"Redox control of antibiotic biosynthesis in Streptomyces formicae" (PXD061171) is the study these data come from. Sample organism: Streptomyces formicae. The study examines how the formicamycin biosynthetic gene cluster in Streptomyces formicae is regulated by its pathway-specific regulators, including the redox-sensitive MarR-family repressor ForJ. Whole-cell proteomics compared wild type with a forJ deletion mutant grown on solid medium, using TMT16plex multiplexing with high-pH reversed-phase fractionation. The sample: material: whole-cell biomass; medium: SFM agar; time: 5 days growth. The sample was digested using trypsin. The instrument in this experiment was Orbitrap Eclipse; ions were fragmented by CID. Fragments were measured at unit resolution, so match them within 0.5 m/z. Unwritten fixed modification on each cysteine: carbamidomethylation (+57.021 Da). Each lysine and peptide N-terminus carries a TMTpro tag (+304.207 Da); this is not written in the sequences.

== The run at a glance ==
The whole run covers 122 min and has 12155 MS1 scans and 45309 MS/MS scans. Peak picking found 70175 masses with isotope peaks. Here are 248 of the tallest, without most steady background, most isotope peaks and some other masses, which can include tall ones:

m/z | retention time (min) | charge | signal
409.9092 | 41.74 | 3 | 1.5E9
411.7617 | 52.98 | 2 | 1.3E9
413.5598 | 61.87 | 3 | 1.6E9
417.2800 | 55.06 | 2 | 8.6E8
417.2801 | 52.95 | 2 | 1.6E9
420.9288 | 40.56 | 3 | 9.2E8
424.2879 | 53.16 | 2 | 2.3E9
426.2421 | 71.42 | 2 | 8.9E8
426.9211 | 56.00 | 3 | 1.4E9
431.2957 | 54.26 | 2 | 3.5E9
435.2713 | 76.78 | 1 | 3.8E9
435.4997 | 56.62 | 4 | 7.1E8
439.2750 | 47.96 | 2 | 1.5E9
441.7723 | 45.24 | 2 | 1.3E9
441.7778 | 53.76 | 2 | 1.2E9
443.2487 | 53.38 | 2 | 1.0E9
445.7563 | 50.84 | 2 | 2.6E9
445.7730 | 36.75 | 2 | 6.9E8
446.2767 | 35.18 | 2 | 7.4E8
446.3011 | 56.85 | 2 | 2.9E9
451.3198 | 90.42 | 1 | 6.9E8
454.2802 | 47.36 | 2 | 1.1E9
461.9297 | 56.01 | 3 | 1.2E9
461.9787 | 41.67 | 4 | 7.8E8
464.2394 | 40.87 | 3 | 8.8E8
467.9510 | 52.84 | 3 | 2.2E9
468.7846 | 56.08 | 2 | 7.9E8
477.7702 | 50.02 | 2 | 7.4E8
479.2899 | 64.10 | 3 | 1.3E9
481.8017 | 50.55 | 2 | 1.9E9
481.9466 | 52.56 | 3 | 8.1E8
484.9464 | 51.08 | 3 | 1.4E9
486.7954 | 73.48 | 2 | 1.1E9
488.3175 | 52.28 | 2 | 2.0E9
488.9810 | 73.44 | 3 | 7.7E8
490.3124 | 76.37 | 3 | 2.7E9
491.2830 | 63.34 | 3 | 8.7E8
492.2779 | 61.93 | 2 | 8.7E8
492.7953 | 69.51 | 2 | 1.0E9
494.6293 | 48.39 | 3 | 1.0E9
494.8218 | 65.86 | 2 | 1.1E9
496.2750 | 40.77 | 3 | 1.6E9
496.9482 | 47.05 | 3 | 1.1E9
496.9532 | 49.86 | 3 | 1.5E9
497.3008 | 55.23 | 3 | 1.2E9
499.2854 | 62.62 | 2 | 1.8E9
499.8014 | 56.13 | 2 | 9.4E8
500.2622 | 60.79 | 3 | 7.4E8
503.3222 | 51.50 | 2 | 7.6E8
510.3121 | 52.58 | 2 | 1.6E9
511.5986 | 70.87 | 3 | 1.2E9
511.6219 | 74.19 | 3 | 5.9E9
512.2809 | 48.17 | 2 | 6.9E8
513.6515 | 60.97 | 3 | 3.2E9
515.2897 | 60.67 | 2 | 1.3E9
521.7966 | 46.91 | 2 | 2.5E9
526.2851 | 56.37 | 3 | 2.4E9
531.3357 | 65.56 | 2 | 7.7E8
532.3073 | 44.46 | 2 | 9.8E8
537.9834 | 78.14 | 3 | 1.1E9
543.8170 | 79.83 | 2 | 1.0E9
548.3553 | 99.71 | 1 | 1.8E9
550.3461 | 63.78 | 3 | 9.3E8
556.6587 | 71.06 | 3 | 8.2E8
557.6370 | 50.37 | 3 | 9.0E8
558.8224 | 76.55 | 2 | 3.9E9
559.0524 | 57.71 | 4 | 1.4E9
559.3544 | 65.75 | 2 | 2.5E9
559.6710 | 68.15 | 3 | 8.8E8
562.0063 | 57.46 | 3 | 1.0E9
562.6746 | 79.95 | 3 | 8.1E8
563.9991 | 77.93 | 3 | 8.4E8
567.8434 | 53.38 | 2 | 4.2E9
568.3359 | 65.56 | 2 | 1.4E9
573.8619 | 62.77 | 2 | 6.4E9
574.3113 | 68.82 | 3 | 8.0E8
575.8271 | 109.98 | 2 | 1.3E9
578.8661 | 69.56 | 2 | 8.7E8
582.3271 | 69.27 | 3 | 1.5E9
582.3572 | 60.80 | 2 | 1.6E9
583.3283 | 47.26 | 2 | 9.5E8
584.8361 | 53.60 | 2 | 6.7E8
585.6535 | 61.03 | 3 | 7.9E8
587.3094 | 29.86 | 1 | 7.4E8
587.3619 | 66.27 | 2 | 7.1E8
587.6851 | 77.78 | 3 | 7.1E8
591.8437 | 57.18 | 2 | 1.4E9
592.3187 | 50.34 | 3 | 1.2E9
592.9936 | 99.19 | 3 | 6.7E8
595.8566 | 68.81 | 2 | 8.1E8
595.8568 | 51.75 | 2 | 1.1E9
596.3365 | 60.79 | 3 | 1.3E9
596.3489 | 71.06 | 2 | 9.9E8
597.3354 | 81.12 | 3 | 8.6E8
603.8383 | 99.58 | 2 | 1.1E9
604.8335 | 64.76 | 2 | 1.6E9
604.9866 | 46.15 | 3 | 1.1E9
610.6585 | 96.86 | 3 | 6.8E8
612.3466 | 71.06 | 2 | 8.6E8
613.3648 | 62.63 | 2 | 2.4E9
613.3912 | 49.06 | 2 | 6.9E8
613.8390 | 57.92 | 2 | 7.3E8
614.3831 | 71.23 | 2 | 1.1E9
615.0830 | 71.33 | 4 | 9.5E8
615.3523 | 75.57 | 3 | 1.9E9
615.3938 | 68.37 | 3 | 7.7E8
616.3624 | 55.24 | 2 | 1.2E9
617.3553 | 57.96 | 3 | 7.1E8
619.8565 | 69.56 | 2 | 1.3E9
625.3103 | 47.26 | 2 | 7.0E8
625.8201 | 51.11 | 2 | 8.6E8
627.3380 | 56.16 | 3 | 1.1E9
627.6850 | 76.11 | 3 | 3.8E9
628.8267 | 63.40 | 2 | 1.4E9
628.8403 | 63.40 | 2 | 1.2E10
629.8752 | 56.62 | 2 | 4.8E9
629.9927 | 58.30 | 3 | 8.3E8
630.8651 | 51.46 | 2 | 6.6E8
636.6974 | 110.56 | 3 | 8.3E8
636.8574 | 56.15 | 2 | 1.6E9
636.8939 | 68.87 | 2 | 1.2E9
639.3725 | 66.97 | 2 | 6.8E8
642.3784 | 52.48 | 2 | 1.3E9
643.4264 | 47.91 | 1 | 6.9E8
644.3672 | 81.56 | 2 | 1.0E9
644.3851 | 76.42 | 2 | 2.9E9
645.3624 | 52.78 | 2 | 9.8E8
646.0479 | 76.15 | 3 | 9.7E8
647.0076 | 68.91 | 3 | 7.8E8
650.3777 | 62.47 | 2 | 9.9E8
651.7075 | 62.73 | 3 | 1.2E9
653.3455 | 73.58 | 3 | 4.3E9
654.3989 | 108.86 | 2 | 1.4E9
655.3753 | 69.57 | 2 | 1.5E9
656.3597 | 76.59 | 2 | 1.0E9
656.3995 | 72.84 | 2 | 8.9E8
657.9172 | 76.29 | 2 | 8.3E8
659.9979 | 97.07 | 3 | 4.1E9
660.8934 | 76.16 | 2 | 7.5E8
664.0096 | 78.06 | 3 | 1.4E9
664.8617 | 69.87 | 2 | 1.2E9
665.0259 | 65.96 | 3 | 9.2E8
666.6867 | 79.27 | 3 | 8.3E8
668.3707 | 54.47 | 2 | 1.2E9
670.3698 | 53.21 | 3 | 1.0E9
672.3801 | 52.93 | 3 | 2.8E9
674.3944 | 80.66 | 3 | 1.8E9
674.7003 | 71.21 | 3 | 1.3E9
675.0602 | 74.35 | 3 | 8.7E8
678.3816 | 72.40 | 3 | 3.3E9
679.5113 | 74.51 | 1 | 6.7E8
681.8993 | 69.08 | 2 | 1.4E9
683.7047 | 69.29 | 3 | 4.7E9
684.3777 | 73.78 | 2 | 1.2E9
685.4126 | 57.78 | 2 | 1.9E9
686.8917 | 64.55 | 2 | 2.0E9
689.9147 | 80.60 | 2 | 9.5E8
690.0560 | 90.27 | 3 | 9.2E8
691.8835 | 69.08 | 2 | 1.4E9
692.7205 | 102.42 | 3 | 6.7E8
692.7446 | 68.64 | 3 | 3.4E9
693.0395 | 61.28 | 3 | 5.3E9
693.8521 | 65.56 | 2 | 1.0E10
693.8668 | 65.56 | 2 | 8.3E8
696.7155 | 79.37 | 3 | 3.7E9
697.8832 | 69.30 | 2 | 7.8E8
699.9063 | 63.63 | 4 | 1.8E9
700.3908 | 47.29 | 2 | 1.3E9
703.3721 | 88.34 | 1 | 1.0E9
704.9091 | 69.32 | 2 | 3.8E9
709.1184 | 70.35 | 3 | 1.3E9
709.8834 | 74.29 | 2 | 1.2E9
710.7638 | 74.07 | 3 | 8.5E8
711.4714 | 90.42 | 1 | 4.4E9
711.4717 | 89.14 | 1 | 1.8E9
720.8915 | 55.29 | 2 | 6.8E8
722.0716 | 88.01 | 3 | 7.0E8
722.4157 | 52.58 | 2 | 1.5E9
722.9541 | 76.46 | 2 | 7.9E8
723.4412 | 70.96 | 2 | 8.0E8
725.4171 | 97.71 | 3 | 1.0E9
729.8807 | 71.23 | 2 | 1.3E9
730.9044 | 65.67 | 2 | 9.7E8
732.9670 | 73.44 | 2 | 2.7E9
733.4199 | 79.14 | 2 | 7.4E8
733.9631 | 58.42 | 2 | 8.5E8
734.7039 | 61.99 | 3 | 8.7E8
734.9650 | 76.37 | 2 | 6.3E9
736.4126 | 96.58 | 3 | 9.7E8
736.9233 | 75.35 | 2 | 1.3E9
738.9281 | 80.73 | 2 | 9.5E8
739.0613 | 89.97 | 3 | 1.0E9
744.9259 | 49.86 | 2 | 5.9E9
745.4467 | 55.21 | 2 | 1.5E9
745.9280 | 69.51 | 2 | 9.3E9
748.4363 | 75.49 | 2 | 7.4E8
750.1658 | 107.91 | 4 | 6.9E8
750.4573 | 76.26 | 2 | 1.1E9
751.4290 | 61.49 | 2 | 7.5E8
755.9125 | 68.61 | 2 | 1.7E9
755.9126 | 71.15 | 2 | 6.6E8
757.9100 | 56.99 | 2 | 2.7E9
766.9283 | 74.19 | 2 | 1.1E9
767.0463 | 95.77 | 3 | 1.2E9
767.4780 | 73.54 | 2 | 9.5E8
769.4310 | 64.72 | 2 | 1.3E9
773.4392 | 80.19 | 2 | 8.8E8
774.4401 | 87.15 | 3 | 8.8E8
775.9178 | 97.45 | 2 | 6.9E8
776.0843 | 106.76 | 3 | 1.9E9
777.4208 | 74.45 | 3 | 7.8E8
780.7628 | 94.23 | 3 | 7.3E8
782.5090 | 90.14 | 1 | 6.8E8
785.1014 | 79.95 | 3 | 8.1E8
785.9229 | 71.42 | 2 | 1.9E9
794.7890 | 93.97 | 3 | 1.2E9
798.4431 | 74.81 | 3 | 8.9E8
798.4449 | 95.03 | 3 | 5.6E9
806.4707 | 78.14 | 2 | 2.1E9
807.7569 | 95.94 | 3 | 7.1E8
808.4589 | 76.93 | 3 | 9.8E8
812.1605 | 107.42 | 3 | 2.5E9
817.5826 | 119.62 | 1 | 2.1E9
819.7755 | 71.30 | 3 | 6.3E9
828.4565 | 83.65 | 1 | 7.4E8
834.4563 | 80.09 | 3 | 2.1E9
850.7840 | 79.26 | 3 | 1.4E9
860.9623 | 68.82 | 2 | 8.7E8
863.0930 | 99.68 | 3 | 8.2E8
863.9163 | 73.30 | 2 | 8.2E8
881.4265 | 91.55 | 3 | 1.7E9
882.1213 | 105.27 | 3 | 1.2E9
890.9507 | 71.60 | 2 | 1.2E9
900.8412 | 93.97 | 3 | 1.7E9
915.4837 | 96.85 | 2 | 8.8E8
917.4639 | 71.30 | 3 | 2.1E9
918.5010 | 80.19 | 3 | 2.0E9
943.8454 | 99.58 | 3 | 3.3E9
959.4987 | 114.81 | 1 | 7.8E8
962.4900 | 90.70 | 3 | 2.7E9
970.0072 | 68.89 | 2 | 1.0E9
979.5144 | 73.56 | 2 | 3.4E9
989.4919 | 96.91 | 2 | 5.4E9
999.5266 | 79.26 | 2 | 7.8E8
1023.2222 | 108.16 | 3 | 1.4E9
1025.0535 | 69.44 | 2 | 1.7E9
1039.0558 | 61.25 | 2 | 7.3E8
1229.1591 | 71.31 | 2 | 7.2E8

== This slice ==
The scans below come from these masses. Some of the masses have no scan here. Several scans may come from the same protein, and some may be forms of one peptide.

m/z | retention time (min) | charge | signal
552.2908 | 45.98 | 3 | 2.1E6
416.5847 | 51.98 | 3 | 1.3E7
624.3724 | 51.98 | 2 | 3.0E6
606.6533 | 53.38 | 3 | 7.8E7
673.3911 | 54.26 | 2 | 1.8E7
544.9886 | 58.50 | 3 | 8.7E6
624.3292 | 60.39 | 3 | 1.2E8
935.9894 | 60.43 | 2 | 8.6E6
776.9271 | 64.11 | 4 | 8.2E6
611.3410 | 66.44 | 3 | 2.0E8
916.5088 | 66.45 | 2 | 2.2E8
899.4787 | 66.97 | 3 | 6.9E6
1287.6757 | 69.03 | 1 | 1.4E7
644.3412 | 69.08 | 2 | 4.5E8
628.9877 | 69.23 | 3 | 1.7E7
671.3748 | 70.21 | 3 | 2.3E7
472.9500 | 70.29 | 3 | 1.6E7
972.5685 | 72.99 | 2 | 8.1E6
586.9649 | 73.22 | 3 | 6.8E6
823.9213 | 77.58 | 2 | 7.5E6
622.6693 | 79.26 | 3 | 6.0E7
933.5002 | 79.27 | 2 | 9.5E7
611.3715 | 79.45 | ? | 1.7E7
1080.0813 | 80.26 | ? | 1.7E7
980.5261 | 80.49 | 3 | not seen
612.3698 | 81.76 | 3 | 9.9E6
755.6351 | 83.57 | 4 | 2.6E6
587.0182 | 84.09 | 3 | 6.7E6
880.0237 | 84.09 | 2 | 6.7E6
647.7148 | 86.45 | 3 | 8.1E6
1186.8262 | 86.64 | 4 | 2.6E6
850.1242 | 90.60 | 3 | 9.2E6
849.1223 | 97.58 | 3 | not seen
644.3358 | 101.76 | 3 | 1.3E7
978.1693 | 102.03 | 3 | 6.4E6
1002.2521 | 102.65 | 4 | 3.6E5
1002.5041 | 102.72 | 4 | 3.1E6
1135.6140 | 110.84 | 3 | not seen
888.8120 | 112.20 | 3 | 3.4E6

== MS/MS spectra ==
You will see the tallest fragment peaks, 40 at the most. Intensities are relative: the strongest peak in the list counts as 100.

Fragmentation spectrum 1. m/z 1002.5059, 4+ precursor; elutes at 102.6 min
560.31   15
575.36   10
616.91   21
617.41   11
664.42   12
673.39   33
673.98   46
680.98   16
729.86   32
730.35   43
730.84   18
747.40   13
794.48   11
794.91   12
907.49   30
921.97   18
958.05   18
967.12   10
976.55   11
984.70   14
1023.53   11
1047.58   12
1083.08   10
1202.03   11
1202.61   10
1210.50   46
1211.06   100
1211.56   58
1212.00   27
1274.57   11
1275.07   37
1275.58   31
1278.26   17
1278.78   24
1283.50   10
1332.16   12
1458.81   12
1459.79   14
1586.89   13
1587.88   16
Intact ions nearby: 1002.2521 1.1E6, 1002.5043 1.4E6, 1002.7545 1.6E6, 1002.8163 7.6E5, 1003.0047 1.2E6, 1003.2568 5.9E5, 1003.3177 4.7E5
Peaks accounted for: y7 747.40; y9 +FE 1023.53; y23(2+) 1211.06; y24(2+) +Q 1275.07; b4 575.36; b8 907.49; b10(2+) +PD 560.31; b11(2+) +L 616.91; b12(2+) +L 673.39; b13 +I 1458.81; b14 +Q 1586.89; y7-17 or b13(2+) 730.35; b14 M+1 1587.88
Best hit: GAAASGSTPDLLIQPADPAEGTTPIEFAFESELDGAR picked at isotope +1
Posterior probability: 60%
Other contenders: anything else 40%

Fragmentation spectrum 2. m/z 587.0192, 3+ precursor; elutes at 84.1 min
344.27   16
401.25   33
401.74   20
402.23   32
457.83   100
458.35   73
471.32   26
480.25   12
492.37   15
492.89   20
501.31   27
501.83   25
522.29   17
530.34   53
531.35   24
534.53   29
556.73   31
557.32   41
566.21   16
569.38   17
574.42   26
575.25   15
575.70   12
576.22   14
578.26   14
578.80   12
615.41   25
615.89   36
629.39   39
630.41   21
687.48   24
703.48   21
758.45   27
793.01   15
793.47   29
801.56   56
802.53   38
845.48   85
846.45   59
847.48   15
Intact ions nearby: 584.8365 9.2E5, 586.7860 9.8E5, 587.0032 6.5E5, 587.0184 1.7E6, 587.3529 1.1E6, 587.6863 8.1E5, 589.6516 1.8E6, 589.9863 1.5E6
Peaks accounted for: y3 +NLR 402.23; y4 +Q 530.34; y5 +V 629.39; y6 +E 758.45; y7 +S 845.48; y8(2+) +I 480.25; b3 +VVA 574.42; b4 +L 687.48; b5 +N 801.56; b6(2+) +I 457.83; b7(2+) +S 501.31; b8(2+) +E 566.21; b9(2+) +V 615.41; b12(2+) +QNL 793.47; b7-18(2+) 492.37; y4 M+1 531.35; y5 M+1 630.41; y7 M+1 846.45
Best hit: VVALNISEVQNLR
Posterior probability: 99%

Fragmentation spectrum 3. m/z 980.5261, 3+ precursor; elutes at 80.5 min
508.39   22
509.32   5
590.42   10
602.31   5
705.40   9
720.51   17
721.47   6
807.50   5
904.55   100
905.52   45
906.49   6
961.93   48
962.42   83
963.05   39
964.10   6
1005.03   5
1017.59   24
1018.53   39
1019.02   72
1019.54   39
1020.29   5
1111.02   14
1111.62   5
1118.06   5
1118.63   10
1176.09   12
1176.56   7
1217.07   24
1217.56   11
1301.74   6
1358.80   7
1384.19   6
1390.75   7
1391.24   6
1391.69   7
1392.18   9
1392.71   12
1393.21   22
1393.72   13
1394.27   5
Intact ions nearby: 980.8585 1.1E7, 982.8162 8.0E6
Peaks accounted for: y2 +GK 508.39; y4 +PD 720.51; y5 +S 807.50; y6 +P 904.55; y7 +I 1017.59; y18(2+) 1118.06; y19(2+) +D 1176.09; b3 +GLD 590.42; b4 +D 705.40; b9 1301.74; b15(2+) 962.42; b16(2+) +I 1019.02; b18(2+) +PS 1111.02; b20(2+) +PD 1217.07; y10-17 1390.75; y4 M+1 721.47; y6 M+1 905.52
Best hit: GLDDRIEVVSGSFQDIPSPDGK
Posterior probability: 90%

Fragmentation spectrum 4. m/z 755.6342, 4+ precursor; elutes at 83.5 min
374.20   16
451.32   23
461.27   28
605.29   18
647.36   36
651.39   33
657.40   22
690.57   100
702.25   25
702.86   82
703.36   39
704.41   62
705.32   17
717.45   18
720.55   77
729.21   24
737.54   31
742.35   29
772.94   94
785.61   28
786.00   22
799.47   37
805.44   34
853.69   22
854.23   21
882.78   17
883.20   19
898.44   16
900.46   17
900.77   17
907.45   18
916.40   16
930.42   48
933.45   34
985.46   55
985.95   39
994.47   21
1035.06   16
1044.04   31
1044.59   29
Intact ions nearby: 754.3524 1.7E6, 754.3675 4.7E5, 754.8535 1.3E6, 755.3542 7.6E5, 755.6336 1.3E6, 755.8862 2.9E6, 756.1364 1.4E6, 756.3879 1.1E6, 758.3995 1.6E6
Peaks accounted for: y4 374.20; y5 +S 461.27; y6 +W 647.36; y7 +G 704.41; y8 +T 805.44; y9 +Q 933.45; y20(3+) 729.21; b11(2+) 799.47; b13(2+) +DT 907.45; b15(2+) +SS 994.47; b16(2+) +V 1044.04; y9-17 916.40; b4-17 717.45; b16-18(2+) 1035.06; a3 605.29; y7 M+1 705.32
Best hit: VDNTTWLHQVVDTSSVQTGWSAAGR
Posterior probability: 90%

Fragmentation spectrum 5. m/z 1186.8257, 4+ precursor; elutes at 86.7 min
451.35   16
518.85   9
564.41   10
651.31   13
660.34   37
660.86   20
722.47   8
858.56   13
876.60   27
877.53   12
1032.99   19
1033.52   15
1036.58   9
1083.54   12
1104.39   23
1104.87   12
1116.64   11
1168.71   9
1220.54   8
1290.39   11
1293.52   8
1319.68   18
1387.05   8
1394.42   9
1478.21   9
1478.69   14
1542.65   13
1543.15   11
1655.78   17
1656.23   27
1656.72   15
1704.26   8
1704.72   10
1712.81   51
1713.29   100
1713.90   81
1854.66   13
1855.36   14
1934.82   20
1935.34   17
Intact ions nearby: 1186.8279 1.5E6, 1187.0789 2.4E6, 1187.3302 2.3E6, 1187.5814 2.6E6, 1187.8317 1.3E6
Peaks accounted for: none made
Best hit: no reliable match

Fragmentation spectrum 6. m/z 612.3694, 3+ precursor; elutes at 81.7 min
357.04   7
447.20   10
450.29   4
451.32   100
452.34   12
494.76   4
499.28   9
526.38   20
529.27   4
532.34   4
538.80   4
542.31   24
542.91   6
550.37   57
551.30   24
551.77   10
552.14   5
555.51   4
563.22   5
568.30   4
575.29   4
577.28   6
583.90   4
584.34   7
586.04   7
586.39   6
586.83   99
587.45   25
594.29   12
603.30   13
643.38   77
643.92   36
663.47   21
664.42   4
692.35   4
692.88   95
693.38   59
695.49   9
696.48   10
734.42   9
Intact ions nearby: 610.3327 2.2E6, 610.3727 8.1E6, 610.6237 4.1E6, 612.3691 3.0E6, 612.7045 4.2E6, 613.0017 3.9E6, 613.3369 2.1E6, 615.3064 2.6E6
Peaks accounted for: y1 +K 451.32; y2 +V 550.37; y3 +L 663.47; y4 +A 734.42; b6(2+) 494.76; b7(2+) +L 551.77; b8(2+) +A 586.83; b9(2+) +L 643.38; b10(2+) +V 692.88; y2-18 532.34; b7-18(2+) 542.31; y1 M+1 452.34; y3 M+1 664.42
Best hit: VCPPETLALVK
Posterior probability: 90%

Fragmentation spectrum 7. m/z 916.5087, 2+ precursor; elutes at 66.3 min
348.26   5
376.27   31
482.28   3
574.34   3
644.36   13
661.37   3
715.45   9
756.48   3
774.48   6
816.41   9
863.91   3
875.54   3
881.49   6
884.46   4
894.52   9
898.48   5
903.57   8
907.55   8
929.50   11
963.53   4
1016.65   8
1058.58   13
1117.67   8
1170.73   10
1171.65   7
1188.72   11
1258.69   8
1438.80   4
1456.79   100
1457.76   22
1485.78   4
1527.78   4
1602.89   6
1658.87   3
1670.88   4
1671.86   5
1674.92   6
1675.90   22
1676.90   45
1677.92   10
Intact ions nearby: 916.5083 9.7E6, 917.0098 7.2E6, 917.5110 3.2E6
Peaks accounted for: y6 644.36; y7 +A 715.45; y8 +T 816.41; y9 +L 929.50; y10 +E 1058.58; y12 +SI 1258.69; y14 +PT 1456.79; b1 +A 376.27; b3 +PT 574.34; b4 +S 661.37; b5 +I 774.48; b6 +E 903.57; b7 +L 1016.65; b8 +T 1117.67; b9 +A 1188.72; b12 +PAE 1485.78; y14-18 1438.80; b5-18 756.48; b9-18 1170.73; a1 348.26; a6 875.54; p-18(2+) 907.55; y14 M+1 1457.76
Best hit: APTSIELTAPAEATR
Posterior probability: 99%

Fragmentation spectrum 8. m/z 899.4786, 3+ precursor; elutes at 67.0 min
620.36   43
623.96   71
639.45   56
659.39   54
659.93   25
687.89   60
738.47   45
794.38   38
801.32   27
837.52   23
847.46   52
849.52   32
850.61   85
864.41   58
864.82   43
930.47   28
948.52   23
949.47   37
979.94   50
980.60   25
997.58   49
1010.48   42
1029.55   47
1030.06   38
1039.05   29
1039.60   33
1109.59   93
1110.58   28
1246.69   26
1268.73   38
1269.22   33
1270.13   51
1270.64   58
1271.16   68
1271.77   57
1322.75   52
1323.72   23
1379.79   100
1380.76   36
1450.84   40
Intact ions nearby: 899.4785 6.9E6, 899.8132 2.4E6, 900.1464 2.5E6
Peaks accounted for: y3 +STK 639.45; y4 +V 738.47; y5 +V 837.52; y6 +C 997.58; y9 +PEV 1322.75; y10 +G 1379.79; y11 +A 1450.84; y12(2+) +H 794.38; y17(2+) 1039.05; b3 +EAD 620.36; b6 +AGV 847.46; b7 +Y 1010.48; b8 +V 1109.59; b9 +H 1246.69; b9(2+) 623.96; b10(2+) +A 659.39; b11(2+) +G 687.89; b13(2+) +PE 801.32; b14(2+) +V 850.61; b15(2+) +C 930.47; b16(2+) +V 979.94; b17(2+) +V 1029.55; b8 M+1 1110.58; y9 M+1 1323.72; y10 M+1 1380.76
Best hit: EADAGVYVHAGPEVCVVSTK
Posterior probability: 99%

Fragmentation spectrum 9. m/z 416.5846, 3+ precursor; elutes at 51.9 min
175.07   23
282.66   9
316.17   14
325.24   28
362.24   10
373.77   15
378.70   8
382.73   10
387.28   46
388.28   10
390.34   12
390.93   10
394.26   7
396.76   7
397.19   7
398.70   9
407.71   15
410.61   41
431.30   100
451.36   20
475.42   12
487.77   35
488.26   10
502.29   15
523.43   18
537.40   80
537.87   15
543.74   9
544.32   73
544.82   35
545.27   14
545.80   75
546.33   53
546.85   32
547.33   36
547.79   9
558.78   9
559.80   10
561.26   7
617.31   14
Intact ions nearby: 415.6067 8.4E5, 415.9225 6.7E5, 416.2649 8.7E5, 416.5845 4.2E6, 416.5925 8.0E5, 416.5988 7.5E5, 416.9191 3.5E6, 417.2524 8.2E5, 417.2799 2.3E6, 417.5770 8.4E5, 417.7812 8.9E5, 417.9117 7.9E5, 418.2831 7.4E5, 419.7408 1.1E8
Peaks accounted for: y1 +R 175.07; y3 +LV 387.28; y4 +D 502.29; y5 +D 617.31; b1 +G 362.24; b2 +L 475.42; b3(2+) +R 316.17; b4(2+) +D 373.77; b5(2+) +D 431.30; b6(2+) +L 487.77; b7(2+) +V 537.40; p-18(3+) 410.61; y3 M+1 388.28
Best hit: GLRDDLVR
Posterior probability: 99%

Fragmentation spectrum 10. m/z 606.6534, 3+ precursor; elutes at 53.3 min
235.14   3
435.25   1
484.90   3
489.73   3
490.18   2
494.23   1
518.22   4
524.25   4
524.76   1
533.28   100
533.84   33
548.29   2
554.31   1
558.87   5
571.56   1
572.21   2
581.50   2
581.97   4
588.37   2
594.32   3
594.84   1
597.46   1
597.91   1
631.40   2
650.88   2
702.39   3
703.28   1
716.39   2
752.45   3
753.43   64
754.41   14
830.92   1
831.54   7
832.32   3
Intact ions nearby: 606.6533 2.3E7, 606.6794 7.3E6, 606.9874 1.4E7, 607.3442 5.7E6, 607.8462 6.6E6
Peaks accounted for: y6 518.22; y7 +I 631.40; y8 +A 702.39; y9 +E 831.54; y10(2+) +H 484.90; y11(2+) +P 533.28; b4 753.43; b7(2+) +PHE 558.87; b8(2+) +A 594.32; b9(2+) +I 650.88; y11-18(2+) 524.25; y12-18(2+) 581.97; y8 M+1 703.28; b4 M+1 754.41
Best hit: VYADPHEAIGSAAGR
Posterior probability: 90%

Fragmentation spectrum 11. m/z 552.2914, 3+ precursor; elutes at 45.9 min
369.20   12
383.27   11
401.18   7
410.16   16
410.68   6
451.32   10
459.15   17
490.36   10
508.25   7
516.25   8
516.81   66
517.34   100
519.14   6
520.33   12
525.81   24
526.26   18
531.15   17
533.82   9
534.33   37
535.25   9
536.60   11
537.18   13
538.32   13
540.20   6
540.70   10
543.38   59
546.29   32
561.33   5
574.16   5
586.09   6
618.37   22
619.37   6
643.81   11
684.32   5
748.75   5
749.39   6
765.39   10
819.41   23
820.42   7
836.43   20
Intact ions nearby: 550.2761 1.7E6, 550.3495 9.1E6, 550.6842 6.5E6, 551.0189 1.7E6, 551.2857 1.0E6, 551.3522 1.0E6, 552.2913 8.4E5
Peaks accounted for: y3 +PPR 369.20; y7 819.41; y7(2+) 410.16; y9(2+) +FA 519.14; b2 +NA 490.36; b3 +A 561.33; b4 +G 618.37; b5 +F 765.39; b6 +A 836.43; b10(2+) 643.81; y7-18(2+) 401.18; b3-18 543.38; p-18(3+) 546.29; b4 M+1 619.37; y7 M+1 820.42
Best hit: NAAGFAPDHTPPR
Posterior probability: 98%

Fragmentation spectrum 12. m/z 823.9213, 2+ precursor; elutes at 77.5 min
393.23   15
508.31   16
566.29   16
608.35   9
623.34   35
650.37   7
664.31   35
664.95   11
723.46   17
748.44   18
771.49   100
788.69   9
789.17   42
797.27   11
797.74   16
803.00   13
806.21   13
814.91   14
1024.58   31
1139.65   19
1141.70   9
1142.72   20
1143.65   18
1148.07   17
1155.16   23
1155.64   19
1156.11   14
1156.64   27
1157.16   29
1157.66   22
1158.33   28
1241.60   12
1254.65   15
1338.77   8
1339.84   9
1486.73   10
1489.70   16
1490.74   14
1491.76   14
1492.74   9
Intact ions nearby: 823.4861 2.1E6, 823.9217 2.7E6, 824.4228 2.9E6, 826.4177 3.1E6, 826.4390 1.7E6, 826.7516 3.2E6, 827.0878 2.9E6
Peaks accounted for: y3 +AFR 393.23; y4 +D 508.31; y5 +D 623.34; y11 1241.60; b4 723.46; b7 +VSN[+0.9840] 1024.58; b8 +D 1139.65; b9 +D 1254.65; p-18(2+) 814.91
Best hit: TFGIVSN[+0.9840]DDAFR
Posterior probability: 75%
Other contenders: anything else 25%

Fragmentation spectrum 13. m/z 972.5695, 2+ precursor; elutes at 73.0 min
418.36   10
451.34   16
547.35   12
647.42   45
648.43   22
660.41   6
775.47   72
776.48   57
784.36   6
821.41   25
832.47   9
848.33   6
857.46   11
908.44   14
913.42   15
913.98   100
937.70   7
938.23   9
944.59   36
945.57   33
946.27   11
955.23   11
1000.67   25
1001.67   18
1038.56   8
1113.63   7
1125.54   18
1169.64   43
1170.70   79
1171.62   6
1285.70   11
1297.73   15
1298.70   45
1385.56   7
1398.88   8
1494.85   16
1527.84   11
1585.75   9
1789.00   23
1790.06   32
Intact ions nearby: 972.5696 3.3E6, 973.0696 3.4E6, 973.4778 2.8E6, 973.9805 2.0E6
Peaks accounted for: y1 +K 451.34; y3 +PV 647.42; y6 +PAE 944.59; y9 +GPA 1169.64; b1 +L 418.36; b2 +E 547.35; b3 +L 660.41; b4 +D 775.47; b5 +G 832.47; b7 +PA 1000.67; b10 +PAE 1297.73; y3 M+1 648.43; b7 M+1 1001.67
Best hit: LELDGPAPAEPVK
Posterior probability: 99%

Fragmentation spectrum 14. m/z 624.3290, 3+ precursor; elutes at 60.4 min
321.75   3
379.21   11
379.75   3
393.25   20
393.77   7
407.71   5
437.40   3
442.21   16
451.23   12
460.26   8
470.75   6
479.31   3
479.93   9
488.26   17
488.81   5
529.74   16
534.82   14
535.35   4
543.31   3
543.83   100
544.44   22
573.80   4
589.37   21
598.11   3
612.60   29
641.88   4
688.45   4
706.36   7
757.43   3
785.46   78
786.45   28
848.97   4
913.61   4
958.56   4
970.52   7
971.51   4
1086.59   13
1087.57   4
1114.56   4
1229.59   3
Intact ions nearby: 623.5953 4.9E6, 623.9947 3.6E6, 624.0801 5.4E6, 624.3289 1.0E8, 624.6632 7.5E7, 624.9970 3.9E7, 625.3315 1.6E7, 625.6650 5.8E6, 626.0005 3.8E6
Peaks accounted for: y3 +WVR 460.26; y4 +E 589.37; y5 +V 688.45; y6 +P 785.46; y6(2+) 393.25; y7 +Q 913.61; y8 +G 970.52; y9(2+) +S 529.74; y10 +G 1114.56; y11 +D 1229.59; b3(2+) +HSL 321.75; b4 +D 757.43; b4(2+) 379.21; b5(2+) +G 407.71; b6(2+) +S 451.23; b7 +G 958.56; b7(2+) 479.93; b8 +Q 1086.59; b8(2+) 543.83; b10(2+) +PV 641.88; b13(2+) +EWV 848.97; b7-18(2+) 470.75; b8-18(2+) 534.82; b1 or y3-18 442.21; y6 M+1 786.45; y8 M+1 971.51; b8 M+1 1087.57
Best hit: HSLDGSGQPVEWVR
Posterior probability: 99%

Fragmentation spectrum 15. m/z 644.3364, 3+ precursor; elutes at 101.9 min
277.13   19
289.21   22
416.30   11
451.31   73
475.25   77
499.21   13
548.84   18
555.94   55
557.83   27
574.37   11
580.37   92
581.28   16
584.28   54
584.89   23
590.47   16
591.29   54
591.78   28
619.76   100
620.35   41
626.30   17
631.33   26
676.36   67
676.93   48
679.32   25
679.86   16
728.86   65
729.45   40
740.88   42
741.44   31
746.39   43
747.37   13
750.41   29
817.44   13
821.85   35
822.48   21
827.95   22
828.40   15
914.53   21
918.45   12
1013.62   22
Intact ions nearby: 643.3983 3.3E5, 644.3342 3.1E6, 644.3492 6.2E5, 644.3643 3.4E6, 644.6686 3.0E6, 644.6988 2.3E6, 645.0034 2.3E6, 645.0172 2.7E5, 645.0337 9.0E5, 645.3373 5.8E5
Peaks accounted for: none made
Best hit: unknown

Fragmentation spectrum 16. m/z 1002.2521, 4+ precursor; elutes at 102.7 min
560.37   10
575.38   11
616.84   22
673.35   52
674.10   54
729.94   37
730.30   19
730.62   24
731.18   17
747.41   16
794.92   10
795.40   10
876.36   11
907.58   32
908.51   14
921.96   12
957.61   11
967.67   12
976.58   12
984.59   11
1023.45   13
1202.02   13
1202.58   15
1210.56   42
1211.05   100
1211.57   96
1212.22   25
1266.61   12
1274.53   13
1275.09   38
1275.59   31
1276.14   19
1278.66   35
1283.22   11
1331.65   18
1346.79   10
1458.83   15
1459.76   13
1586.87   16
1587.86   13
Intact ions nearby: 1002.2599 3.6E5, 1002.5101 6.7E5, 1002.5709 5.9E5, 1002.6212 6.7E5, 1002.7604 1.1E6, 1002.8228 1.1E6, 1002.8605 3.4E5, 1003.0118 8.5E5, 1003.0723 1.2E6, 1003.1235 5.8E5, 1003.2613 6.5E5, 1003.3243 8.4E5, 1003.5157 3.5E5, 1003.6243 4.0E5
Peaks accounted for: y7 747.41; y8 +E 876.36; y9 +F 1023.45; y23(2+) 1211.05; y24(2+) +Q 1275.09; b4 575.38; b8 907.58; b10(2+) +PD 560.37; b11(2+) +L 616.84; b12(2+) +L 673.35; b13 +I 1458.83; b13(2+) 729.94; b14 +Q 1586.87; a9 or y18-17(2+) 976.58; b8 M+1 908.51; b13 M+1 1459.76; b14 M+1 1587.86
Best hit: GAAASGSTPDLLIQPADPAEGTTPIEFAFESELDGAR
Posterior probability: 60%
Other contenders: anything else 40%

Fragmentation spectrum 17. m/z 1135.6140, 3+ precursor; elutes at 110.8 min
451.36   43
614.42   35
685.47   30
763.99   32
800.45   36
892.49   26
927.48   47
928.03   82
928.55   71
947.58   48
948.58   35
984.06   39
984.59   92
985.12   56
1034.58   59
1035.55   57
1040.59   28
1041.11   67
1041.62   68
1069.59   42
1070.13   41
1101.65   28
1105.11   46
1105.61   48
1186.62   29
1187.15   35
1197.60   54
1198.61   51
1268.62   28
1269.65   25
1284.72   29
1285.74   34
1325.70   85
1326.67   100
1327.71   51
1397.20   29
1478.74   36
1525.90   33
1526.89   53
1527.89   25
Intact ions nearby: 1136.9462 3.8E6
Peaks accounted for: y1 +K 451.36; y2 +Y 614.42; y4 +DA 800.45; y5 +F 947.58; y6 +S 1034.58; y7 +Y 1197.60; y8 +A 1268.62; y9 +G 1325.70; b6 928.55; b10 1284.72; b13 +GAI 1525.90; b17(2+) 927.48; b18(2+) +L 984.06; b19(2+) +L 1040.59; b20(2+) +G 1069.59; b21(2+) +A 1105.11; b22(2+) +Y 1186.62; y3 or b4 685.47; y5 M+1 948.58; y7 M+1 1198.61; y8 M+1 1269.65
Best hit: ALPVDQAGDIGAIAEGALLGAYSFDAYK
Posterior probability: 90%

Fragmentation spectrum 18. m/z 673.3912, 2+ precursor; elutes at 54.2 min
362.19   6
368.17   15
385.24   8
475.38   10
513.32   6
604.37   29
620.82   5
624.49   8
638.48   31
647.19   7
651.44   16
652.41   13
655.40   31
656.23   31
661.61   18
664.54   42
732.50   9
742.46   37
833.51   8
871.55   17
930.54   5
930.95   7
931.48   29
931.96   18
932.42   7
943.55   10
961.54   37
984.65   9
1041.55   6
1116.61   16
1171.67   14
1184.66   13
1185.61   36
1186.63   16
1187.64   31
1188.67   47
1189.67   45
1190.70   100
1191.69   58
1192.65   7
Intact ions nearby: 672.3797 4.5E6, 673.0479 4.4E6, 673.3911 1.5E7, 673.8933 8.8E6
Peaks accounted for: y3 +PLR 385.24; y4 +Q 513.32; y7 +GAT 742.46; y8 +E 871.55; y9 +I 984.65; b1 +G 362.19; b2 +I 475.38; b3 +E 604.37; b4 +G 661.61; b5 +A 732.50; b6 +T 833.51; b7 +Q 961.54; b9 +PL 1171.67; y3-17 368.17; b7-18 943.55; b8-17 1041.55; p-18(2+) 664.54
Best hit: GIEGATQPLR
Posterior probability: 99%

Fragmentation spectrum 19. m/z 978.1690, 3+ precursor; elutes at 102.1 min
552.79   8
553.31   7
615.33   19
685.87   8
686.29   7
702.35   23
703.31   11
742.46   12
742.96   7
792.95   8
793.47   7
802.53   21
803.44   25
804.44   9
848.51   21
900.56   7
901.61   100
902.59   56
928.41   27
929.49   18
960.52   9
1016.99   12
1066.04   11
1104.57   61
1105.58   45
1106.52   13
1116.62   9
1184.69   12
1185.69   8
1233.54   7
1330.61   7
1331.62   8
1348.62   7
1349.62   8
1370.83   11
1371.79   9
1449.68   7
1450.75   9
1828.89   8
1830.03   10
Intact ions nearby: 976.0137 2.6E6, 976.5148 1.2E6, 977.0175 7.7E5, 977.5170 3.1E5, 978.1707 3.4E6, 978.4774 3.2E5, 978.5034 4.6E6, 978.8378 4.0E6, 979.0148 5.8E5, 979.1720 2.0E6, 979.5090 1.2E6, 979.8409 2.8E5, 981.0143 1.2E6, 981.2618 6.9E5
Peaks accounted for: y5 615.33; y6 +S 702.35; y7 +T 803.44; y10 +PGF 1104.57; y10(2+) 552.79; y11 +E 1233.54; y12 +D 1348.62; y13 +T 1449.68; b5 802.53; b6 +V 901.61; b9 +PDA 1184.69; b10 +W 1370.83; b10(2+) 685.87; b11(2+) +L 742.46; b12(2+) +T 792.95; b14 +DE 1828.89; y12-17 1331.62; y19(2+) or b17(2+) 1066.04; y6 M+1 703.31; y7 M+1 804.44; b6 M+1 902.59; y10 M+1 1105.58; b9 M+1 1185.69; b10 M+1 1371.79; b14 M+1 1830.03
Best hit: EIAALVPDAWLTDEPGFTSPDEVR
Posterior probability: 90%

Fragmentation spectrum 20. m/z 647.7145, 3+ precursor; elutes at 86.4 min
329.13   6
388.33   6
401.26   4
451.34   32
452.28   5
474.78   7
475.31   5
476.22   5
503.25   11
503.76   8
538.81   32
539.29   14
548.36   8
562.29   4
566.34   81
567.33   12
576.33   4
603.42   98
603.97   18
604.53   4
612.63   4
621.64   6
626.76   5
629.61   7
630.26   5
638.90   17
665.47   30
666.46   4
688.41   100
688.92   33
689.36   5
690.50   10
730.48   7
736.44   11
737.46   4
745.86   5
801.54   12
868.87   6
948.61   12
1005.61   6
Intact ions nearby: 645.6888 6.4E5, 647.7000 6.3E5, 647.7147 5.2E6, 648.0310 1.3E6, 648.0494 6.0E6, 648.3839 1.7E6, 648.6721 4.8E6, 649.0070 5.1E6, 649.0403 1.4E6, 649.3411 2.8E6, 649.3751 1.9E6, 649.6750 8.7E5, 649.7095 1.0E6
Peaks accounted for: y1 +K 451.34; y2 +D 566.34; y3 +V 665.47; y4 +A 736.44; b5 730.48; b6 +A 801.54; b7 +F 948.61; b7(2+) 474.78; b8 +G 1005.61; b8(2+) 503.25; b9(2+) +A 538.81; b10(2+) +E 603.42; b11(2+) +A 638.90; b12(2+) +V 688.41; b13(2+) +D 745.86; y2-18 548.36; y1 M+1 452.28; y2 M+1 567.33; y3 M+1 666.46; y4 M+1 737.46
Best hit: GGLVVAFGAEAVDK
Posterior probability: 99%

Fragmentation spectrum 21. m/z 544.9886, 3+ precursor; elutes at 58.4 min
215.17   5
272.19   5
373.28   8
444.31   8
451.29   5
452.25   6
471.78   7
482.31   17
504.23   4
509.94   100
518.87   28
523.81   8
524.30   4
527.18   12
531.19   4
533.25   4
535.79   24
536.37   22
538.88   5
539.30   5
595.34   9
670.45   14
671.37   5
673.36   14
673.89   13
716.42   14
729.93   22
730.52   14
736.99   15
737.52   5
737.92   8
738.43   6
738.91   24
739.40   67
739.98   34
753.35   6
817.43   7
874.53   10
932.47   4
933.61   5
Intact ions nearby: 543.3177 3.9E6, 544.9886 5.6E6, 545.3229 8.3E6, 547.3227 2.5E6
Peaks accounted for: y4 444.31; y6 +PE 670.45; b1 +F 452.25; b6(2+) 482.31; b8(2+) +PE 595.34; b10(2+) +GV 673.36; b11(2+) +I 729.93; p-18(3+) 539.30; y6 M+1 671.37
Best hit: FVQAGRPEGVIR
Posterior probability: 99%

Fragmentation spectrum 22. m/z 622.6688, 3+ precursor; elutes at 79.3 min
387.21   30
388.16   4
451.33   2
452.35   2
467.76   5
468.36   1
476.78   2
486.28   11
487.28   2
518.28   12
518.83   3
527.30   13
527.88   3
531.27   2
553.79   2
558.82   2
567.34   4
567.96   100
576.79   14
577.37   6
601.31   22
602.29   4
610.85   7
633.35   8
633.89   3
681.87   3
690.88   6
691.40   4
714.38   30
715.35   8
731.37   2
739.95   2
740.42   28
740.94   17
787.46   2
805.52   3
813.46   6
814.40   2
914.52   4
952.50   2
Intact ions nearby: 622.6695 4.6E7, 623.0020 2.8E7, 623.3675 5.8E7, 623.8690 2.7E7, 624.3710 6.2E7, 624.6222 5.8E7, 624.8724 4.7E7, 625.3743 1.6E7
Peaks accounted for: y3 +PDR 387.21; y4 +V 486.28; y5 +D 601.31; y6 +L 714.38; y7 +V 813.46; y8 +T 914.52; b6 805.52; b7 +F 952.50; b7(2+) 476.78; b8(2+) +T 527.30; b9(2+) +V 576.79; b11(2+) +LD 690.88; b12(2+) +V 740.42; b6-18 787.46; b7-18(2+) 467.76; b9-18(2+) 567.96; b11-18(2+) 681.87; a3 or b8-18(2+) 518.28; y3 M+1 388.16; y4 M+1 487.28; y5 M+1 602.29; y6 M+1 715.35; y7 M+1 814.40
Best hit: VAADGSFTVLDVPDR
Posterior probability: 99%

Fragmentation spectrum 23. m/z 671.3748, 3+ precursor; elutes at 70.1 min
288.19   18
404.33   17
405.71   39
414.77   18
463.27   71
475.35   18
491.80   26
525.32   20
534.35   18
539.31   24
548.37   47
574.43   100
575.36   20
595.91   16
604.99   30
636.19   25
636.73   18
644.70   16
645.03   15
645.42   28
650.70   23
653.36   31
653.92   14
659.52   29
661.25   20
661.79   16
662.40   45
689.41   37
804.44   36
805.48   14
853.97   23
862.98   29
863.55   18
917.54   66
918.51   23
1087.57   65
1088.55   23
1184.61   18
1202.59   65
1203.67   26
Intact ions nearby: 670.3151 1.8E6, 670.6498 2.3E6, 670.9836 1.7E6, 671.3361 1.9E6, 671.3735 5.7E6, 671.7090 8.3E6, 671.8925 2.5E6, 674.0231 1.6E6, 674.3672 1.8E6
Peaks accounted for: y5 575.36; y6 +N 689.41; y7 +D 804.44; y8 +I 917.54; y10 +GI 1087.57; y11 +N[+0.9840] 1202.59; b1 +V 404.33; b2 +A 475.35; b3 +V 574.43; b5(2+) +VH 405.71; b6(2+) +N[+0.9840] 463.27; b7(2+) +G 491.80; b8(2+) +I 548.37; b9(2+) +I 604.99; b10(2+) +D 662.40; b14(2+) 862.98; y11-18 1184.61; b9-18(2+) 595.91; b14-18(2+) 853.97; y2 or y5(2+) 288.19; y7 M+1 805.48; y8 M+1 918.51; y10 M+1 1088.55; y11 M+1 1203.67
Best hit: VAVVHN[+0.9840]GIIDNASELR
Posterior probability: 99%

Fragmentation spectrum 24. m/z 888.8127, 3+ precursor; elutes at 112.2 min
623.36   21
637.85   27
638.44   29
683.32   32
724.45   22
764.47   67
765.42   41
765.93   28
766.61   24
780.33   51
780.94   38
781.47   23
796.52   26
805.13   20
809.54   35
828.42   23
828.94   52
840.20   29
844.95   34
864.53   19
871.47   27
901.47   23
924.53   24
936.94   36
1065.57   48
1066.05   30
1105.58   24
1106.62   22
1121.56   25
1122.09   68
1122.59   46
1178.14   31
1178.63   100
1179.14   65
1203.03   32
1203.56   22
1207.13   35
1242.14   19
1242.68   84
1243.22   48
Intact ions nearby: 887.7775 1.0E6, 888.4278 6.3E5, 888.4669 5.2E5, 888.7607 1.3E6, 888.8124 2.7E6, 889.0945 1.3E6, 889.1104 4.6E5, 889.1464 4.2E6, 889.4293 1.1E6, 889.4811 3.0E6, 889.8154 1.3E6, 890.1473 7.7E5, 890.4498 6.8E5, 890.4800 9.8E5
Peaks accounted for: y9 864.53; y12 +GAI 1105.58; b5 764.47; b9 1203.56; b13(2+) 780.33; b15(2+) +GA 844.95; b16(2+) +I 901.47; b17(2+) +A 936.94; b21(2+) 1122.09; b22(2+) +L 1178.63; b23(2+) +G 1207.13; b24(2+) +A 1242.68; a4 623.36; b5 M+1 765.42
Best hit: AGFALPVDQAGDIGAIAEGALLGAY
Posterior probability: 60%
Other contenders: anything else 40%

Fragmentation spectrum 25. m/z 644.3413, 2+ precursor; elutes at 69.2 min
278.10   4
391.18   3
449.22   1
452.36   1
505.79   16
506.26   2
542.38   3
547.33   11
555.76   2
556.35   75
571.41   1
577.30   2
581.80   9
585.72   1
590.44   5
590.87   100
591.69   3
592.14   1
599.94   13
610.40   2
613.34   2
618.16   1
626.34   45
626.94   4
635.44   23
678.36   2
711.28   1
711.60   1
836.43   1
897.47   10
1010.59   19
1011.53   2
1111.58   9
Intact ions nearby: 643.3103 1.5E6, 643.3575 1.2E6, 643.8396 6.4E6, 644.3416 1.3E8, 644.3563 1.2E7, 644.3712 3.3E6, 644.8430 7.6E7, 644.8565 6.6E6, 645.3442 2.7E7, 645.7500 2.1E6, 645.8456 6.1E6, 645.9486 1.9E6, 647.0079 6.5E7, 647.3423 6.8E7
Peaks accounted for: y3 +TSA 278.10; y4 +L 391.18; y7 +TGE 678.36; b3 +FGT 610.40; b6 +TGE 897.47; b7 +L 1010.59; b8 +T 1111.58; p-18(2+) 635.44; b7 M+1 1011.53
Best hit: FGTTGELTSA
Posterior probability: 99%

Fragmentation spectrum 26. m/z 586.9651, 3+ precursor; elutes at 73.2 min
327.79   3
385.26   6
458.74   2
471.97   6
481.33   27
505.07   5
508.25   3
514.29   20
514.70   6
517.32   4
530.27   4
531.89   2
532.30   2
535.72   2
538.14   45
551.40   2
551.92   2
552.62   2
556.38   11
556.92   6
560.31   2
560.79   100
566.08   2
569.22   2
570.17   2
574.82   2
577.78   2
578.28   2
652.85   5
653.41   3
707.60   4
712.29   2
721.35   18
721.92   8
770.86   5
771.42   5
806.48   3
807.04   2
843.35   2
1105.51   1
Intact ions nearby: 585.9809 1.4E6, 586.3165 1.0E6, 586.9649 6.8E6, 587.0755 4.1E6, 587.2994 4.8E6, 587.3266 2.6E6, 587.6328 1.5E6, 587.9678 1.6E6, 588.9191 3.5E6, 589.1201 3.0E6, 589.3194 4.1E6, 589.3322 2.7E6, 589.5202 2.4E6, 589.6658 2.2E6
Peaks accounted for: y7 843.35; y9 +DF 1105.51; b2 +LV 517.32; b3(2+) +H 327.79; b4(2+) +D 385.26; b8(2+) 652.85; b9(2+) +H 721.35; b9(3+) 481.33; b10(2+) +V 770.86; b10(3+) 514.29; b11(2+) +A 806.48; b11(3+) 538.14
Best hit: LVHDFCLDHVAE
Posterior probability: 90%

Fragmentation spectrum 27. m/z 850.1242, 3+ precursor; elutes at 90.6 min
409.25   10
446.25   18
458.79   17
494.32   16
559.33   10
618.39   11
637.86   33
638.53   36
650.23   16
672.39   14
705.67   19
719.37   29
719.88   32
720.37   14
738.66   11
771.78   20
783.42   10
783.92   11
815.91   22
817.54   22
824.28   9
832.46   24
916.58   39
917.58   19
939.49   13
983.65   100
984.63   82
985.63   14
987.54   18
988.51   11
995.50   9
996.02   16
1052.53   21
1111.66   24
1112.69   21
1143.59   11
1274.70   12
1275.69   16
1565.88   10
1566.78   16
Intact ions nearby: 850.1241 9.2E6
Peaks accounted for: y4 446.25; y5 +I 559.33; y6 +I 672.39; y9 +PDV 983.65; y10 +Q 1111.66; b3 +ELA 618.39; b5 +QA 817.54; b5(2+) 409.25; b6 +V 916.58; b6(2+) 458.79; b7 +A 987.54; b7(2+) 494.32; b11(2+) 719.37; b12 +Q 1565.88; b12(2+) 783.42; b16(2+) 995.50; b17(2+) +I 1052.53; y11(2+) or b10(2+) 637.86; y11 or b10 1274.70; b6 M+1 917.58; b7 M+1 988.51; y10 M+1 1112.69
Best hit: ELAQAVADDGYQPDVIISIAR
Posterior probability: 99%

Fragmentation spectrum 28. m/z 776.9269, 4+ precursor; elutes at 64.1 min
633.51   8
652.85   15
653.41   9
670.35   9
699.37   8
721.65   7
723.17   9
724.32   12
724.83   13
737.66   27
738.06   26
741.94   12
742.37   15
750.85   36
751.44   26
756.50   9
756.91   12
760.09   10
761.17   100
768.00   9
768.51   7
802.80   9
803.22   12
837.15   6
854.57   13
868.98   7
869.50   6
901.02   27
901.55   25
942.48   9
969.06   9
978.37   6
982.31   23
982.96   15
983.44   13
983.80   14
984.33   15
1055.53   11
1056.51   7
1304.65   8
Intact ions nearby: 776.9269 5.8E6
Peaks accounted for: y3 +TM[+15.9949]K 699.37; y5 +NE 942.48; y9 1304.65; y9(2+) 652.85; y10(2+) +K 868.98; y12(2+) +SL 969.06; b5 854.57; b8 +SGG 1055.53; b12(2+) 901.02; b17(3+) 760.09; b8 M+1 1056.51
Best hit: GITYDSGGISLKPAGHNETM[+15.9949]K
Posterior probability: 90%

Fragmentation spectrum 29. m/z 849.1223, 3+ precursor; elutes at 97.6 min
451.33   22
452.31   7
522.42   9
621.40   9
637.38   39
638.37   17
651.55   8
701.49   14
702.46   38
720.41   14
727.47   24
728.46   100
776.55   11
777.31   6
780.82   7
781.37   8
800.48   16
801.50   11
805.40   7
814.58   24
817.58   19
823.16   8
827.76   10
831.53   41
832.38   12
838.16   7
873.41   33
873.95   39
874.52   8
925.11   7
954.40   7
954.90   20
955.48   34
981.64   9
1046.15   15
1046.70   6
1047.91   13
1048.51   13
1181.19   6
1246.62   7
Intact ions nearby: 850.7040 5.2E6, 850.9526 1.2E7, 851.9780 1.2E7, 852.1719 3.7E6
Peaks accounted for: y1 +K 451.33; y2 +W 637.38; y3 +Y 800.48; b4 720.41; b5 +P 817.58; b12(2+) 781.37; b14(2+) +LA 873.41; b15(2+) +Y 954.90; b16(2+) +W 1047.91; b4-18 702.46; y1 M+1 452.31; y2 M+1 638.37
Best hit: SAQEPDSLIGEELAYWK picked at isotope +1
Posterior probability: 90%

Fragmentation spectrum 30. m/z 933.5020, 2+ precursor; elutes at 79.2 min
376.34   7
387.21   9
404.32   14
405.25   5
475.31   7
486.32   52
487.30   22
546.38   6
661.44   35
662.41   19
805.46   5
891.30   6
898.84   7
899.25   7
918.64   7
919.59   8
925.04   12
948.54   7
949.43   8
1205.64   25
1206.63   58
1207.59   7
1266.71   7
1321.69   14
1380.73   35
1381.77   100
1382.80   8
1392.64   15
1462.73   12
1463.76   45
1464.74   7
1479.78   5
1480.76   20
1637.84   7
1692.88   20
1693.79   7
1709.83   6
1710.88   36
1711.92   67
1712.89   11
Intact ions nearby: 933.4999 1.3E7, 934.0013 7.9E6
Same neutral mass as scan 22, at another charge and at about the same time. Shared peaks include that scan's b6, y3 and y4.
Peaks accounted for: y3 +PDR 387.21; y4 +V 486.32; y11 1205.64; y14 +AAD 1462.73; b1 +V 404.32; b2 +A 475.31; b3 +A 546.38; b4 +D 661.44; b6 +GS 805.46; b11 1380.73; b12 +V 1479.78; a1 376.34; b1 M+1 405.25; y4 M+1 487.30; b4 M+1 662.41
Best hit: VAADGSFTVLDVPDR
Posterior probability: 99%

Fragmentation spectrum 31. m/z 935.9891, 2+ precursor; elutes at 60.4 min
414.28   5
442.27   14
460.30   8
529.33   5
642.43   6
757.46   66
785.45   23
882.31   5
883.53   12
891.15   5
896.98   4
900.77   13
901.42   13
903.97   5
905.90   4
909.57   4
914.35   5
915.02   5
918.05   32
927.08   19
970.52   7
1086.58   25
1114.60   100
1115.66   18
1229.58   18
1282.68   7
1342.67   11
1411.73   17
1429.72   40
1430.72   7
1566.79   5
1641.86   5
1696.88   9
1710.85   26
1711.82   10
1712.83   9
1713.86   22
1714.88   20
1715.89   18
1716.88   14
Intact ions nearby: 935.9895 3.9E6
The same neutral mass as scan 14, at another charge and at about the same time. Recurring here: scan 14's b4, b8, y3, y6, y8, y10 and y11.
Peaks accounted for: y3 +WVR 460.30; y6 +PVE 785.45; y8 +GQ 970.52; y10 +GS 1114.60; y11 +D 1229.58; y12 +L 1342.67; y13 +S 1429.72; b1 +H 442.27; b2 +S 529.33; b3 +L 642.43; b4 +D 757.46; b6 +GS 901.42; b8 +GQ 1086.58; b10 +PV 1282.68; b11 +E 1411.73; b13 +WV 1696.88; b6-18 883.53; a1 414.28; p-18(2+) 927.08; y10 M+1 1115.66; y13 M+1 1430.72
Best hit: HSLDGSGQPVEWVR
Posterior probability: 99%

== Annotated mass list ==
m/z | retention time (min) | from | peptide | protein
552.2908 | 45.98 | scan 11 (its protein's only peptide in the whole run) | NAAGFAPDHTPPR | Siderophore biosynthesis non-ribosomal peptide synthetase modules, Bacillibactin synthetase component F (A0A291QL86) (rests on one peptide)
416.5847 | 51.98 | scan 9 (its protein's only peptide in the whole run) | GLRDDLVR | Oligopeptide transport system permease protein OppB (A0A291QH43) (rests on one peptide)
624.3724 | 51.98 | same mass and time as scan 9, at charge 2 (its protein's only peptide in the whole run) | GLRDDLVR | Oligopeptide transport system permease protein OppB (A0A291QH43) (rests on one peptide)
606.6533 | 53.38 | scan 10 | VYADPHEAIGSAAGR | Dimethylglycine N-methyltransferase (A0A291QND0)
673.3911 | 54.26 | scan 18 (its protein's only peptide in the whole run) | GIEGATQPLR | Riboflavin biosynthesis protein RibD (A0A291Q3M6) (rests on one peptide)
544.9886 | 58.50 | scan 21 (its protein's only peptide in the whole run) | FVQAGRPEGVIR | Uncharacterized protein (A0A291Q3U5) (rests on one peptide)
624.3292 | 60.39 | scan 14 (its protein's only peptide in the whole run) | HSLDGSGQPVEWVR | HTH-type transcriptional repressor DasR (A0A291QFT6) (rests on one peptide)
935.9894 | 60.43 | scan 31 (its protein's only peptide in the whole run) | HSLDGSGQPVEWVR | HTH-type transcriptional repressor DasR (A0A291QFT6) (rests on one peptide)
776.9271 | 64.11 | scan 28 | GITYDSGGISLKPAGHNETM[+15.9949]K | pepA
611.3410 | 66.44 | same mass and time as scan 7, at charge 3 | APTSIELTAPAEATR | Ig-like domain repeat protein (A0A291QFC0)
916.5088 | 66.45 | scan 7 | APTSIELTAPAEATR | Ig-like domain repeat protein (A0A291QFC0)
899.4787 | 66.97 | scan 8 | EADAGVYVHAGPEVCVVSTK | glmS
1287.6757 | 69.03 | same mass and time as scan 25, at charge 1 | FGTTGELTSA | Ig-like domain repeat protein (A0A291QFC0)
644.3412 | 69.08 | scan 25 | FGTTGELTSA | Ig-like domain repeat protein (A0A291QFC0)
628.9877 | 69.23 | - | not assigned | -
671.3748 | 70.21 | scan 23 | VAVVHN[+0.9840]GIIDNASELR | glmS
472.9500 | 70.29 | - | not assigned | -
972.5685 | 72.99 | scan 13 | LELDGPAPAEPVK | Ig-like domain repeat protein (A0A291QFC0)
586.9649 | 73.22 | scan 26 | LVHDFCLDHVAE | Xanthine-guanine phosphoribosyltransferase (A0A291QCL4)
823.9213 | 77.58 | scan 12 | TFGIVSN[+0.9840]DDAFR (uncertain) | pepA, if the peptide is right
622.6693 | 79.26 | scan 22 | VAADGSFTVLDVPDR | Ig-like domain repeat protein (A0A291QFC0)
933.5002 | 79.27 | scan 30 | VAADGSFTVLDVPDR | Ig-like domain repeat protein (A0A291QFC0)
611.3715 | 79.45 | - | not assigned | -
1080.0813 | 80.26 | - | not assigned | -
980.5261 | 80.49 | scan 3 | GLDDRIEVVSGSFQDIPSPDGK | Dimethylglycine N-methyltransferase (A0A291QND0)
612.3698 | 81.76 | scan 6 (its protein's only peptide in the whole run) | VCPPETLALVK | Dipeptide transport system permease protein DppB (A0A291QEV4) (rests on one peptide)
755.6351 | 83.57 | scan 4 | VDNTTWLHQVVDTSSVQTGWSAAGR | Ig-like domain repeat protein (A0A291QFC0)
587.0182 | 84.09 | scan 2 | VVALNISEVQNLR | Dimethylglycine N-methyltransferase (A0A291QND0)
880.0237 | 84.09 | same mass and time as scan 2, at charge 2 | VVALNISEVQNLR | Dimethylglycine N-methyltransferase (A0A291QND0)
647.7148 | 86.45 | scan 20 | GGLVVAFGAEAVDK | pepA
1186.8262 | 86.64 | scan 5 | not assigned | -
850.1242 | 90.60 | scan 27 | ELAQAVADDGYQPDVIISIAR | Xanthine-guanine phosphoribosyltransferase (A0A291QCL4)
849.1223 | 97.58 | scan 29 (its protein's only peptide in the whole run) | SAQEPDSLIGEELAYWK picked at isotope +1 | Siderophore biosynthesis non-ribosomal peptide synthetase modules, Bacillibactin synthetase component F (A0A291QL86) (rests on one peptide)
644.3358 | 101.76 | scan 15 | not assigned | -
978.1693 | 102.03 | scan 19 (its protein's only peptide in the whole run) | EIAALVPDAWLTDEPGFTSPDEVR | HipA-like kinase domain-containing protein (A0A291QJ90) (rests on one peptide)
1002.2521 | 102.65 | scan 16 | GAAASGSTPDLLIQPADPAEGTTPIEFAFESELDGAR (uncertain) | Ig-like domain repeat protein (A0A291QFC0), if the peptide is right
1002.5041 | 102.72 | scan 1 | GAAASGSTPDLLIQPADPAEGTTPIEFAFESELDGAR picked at isotope +1 (uncertain) | Ig-like domain repeat protein (A0A291QFC0), if the peptide is right
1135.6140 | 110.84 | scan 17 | ALPVDQAGDIGAIAEGALLGAYSFDAYK | pepA
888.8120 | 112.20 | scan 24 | AGFALPVDQAGDIGAIAEGALLGAY (uncertain) | pepA, if the peptide is right

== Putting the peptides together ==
- Scans 2, 3 and 10: 3 peptides of Dimethylglycine N-methyltransferase (KY5_7985c, A0A291QND0). These scans cover residues 39-53, 94-106 and 115-136 of its 280 residues.
- Scans 4, 7, 13, 22, 25 and 30: 5 peptides of Ig-like domain repeat protein (KY5_5117, A0A291QFC0). These scans cover residues 183-207, 424-436, 455-469, 500-514 and 545-554 of its 599 residues. Scans 1 and 16 may belong here too.
- Scans 8 and 23: 2 peptides of Glutamine--fructose-6-phosphate aminotransferase [isomerizing] (glmS, A0A291Q8U9). These scans cover residues 96-111 and 385-404 of its 605 residues.
- Scans 11 and 29: 2 peptides of Siderophore biosynthesis non-ribosomal peptide synthetase modules, Bacillibactin synthetase component F (KY5_7451, A0A291QL86). These scans cover residues 1229-1245 and 2045-2057 of its 2132 residues.
- Scans 17, 20 and 28: 3 peptides of Probable cytosol aminopeptidase (pepA, A0A291Q6F0). These scans cover residues 31-44, 120-147 and 278-298 of its 515 residues. Scans 12 and 24 may belong here too.
- Scans 26 and 27: 2 peptides of Xanthine-guanine phosphoribosyltransferase (KY5_4219, A0A291QCL4). These scans cover residues 19-39 and 107-118 of its 165 residues.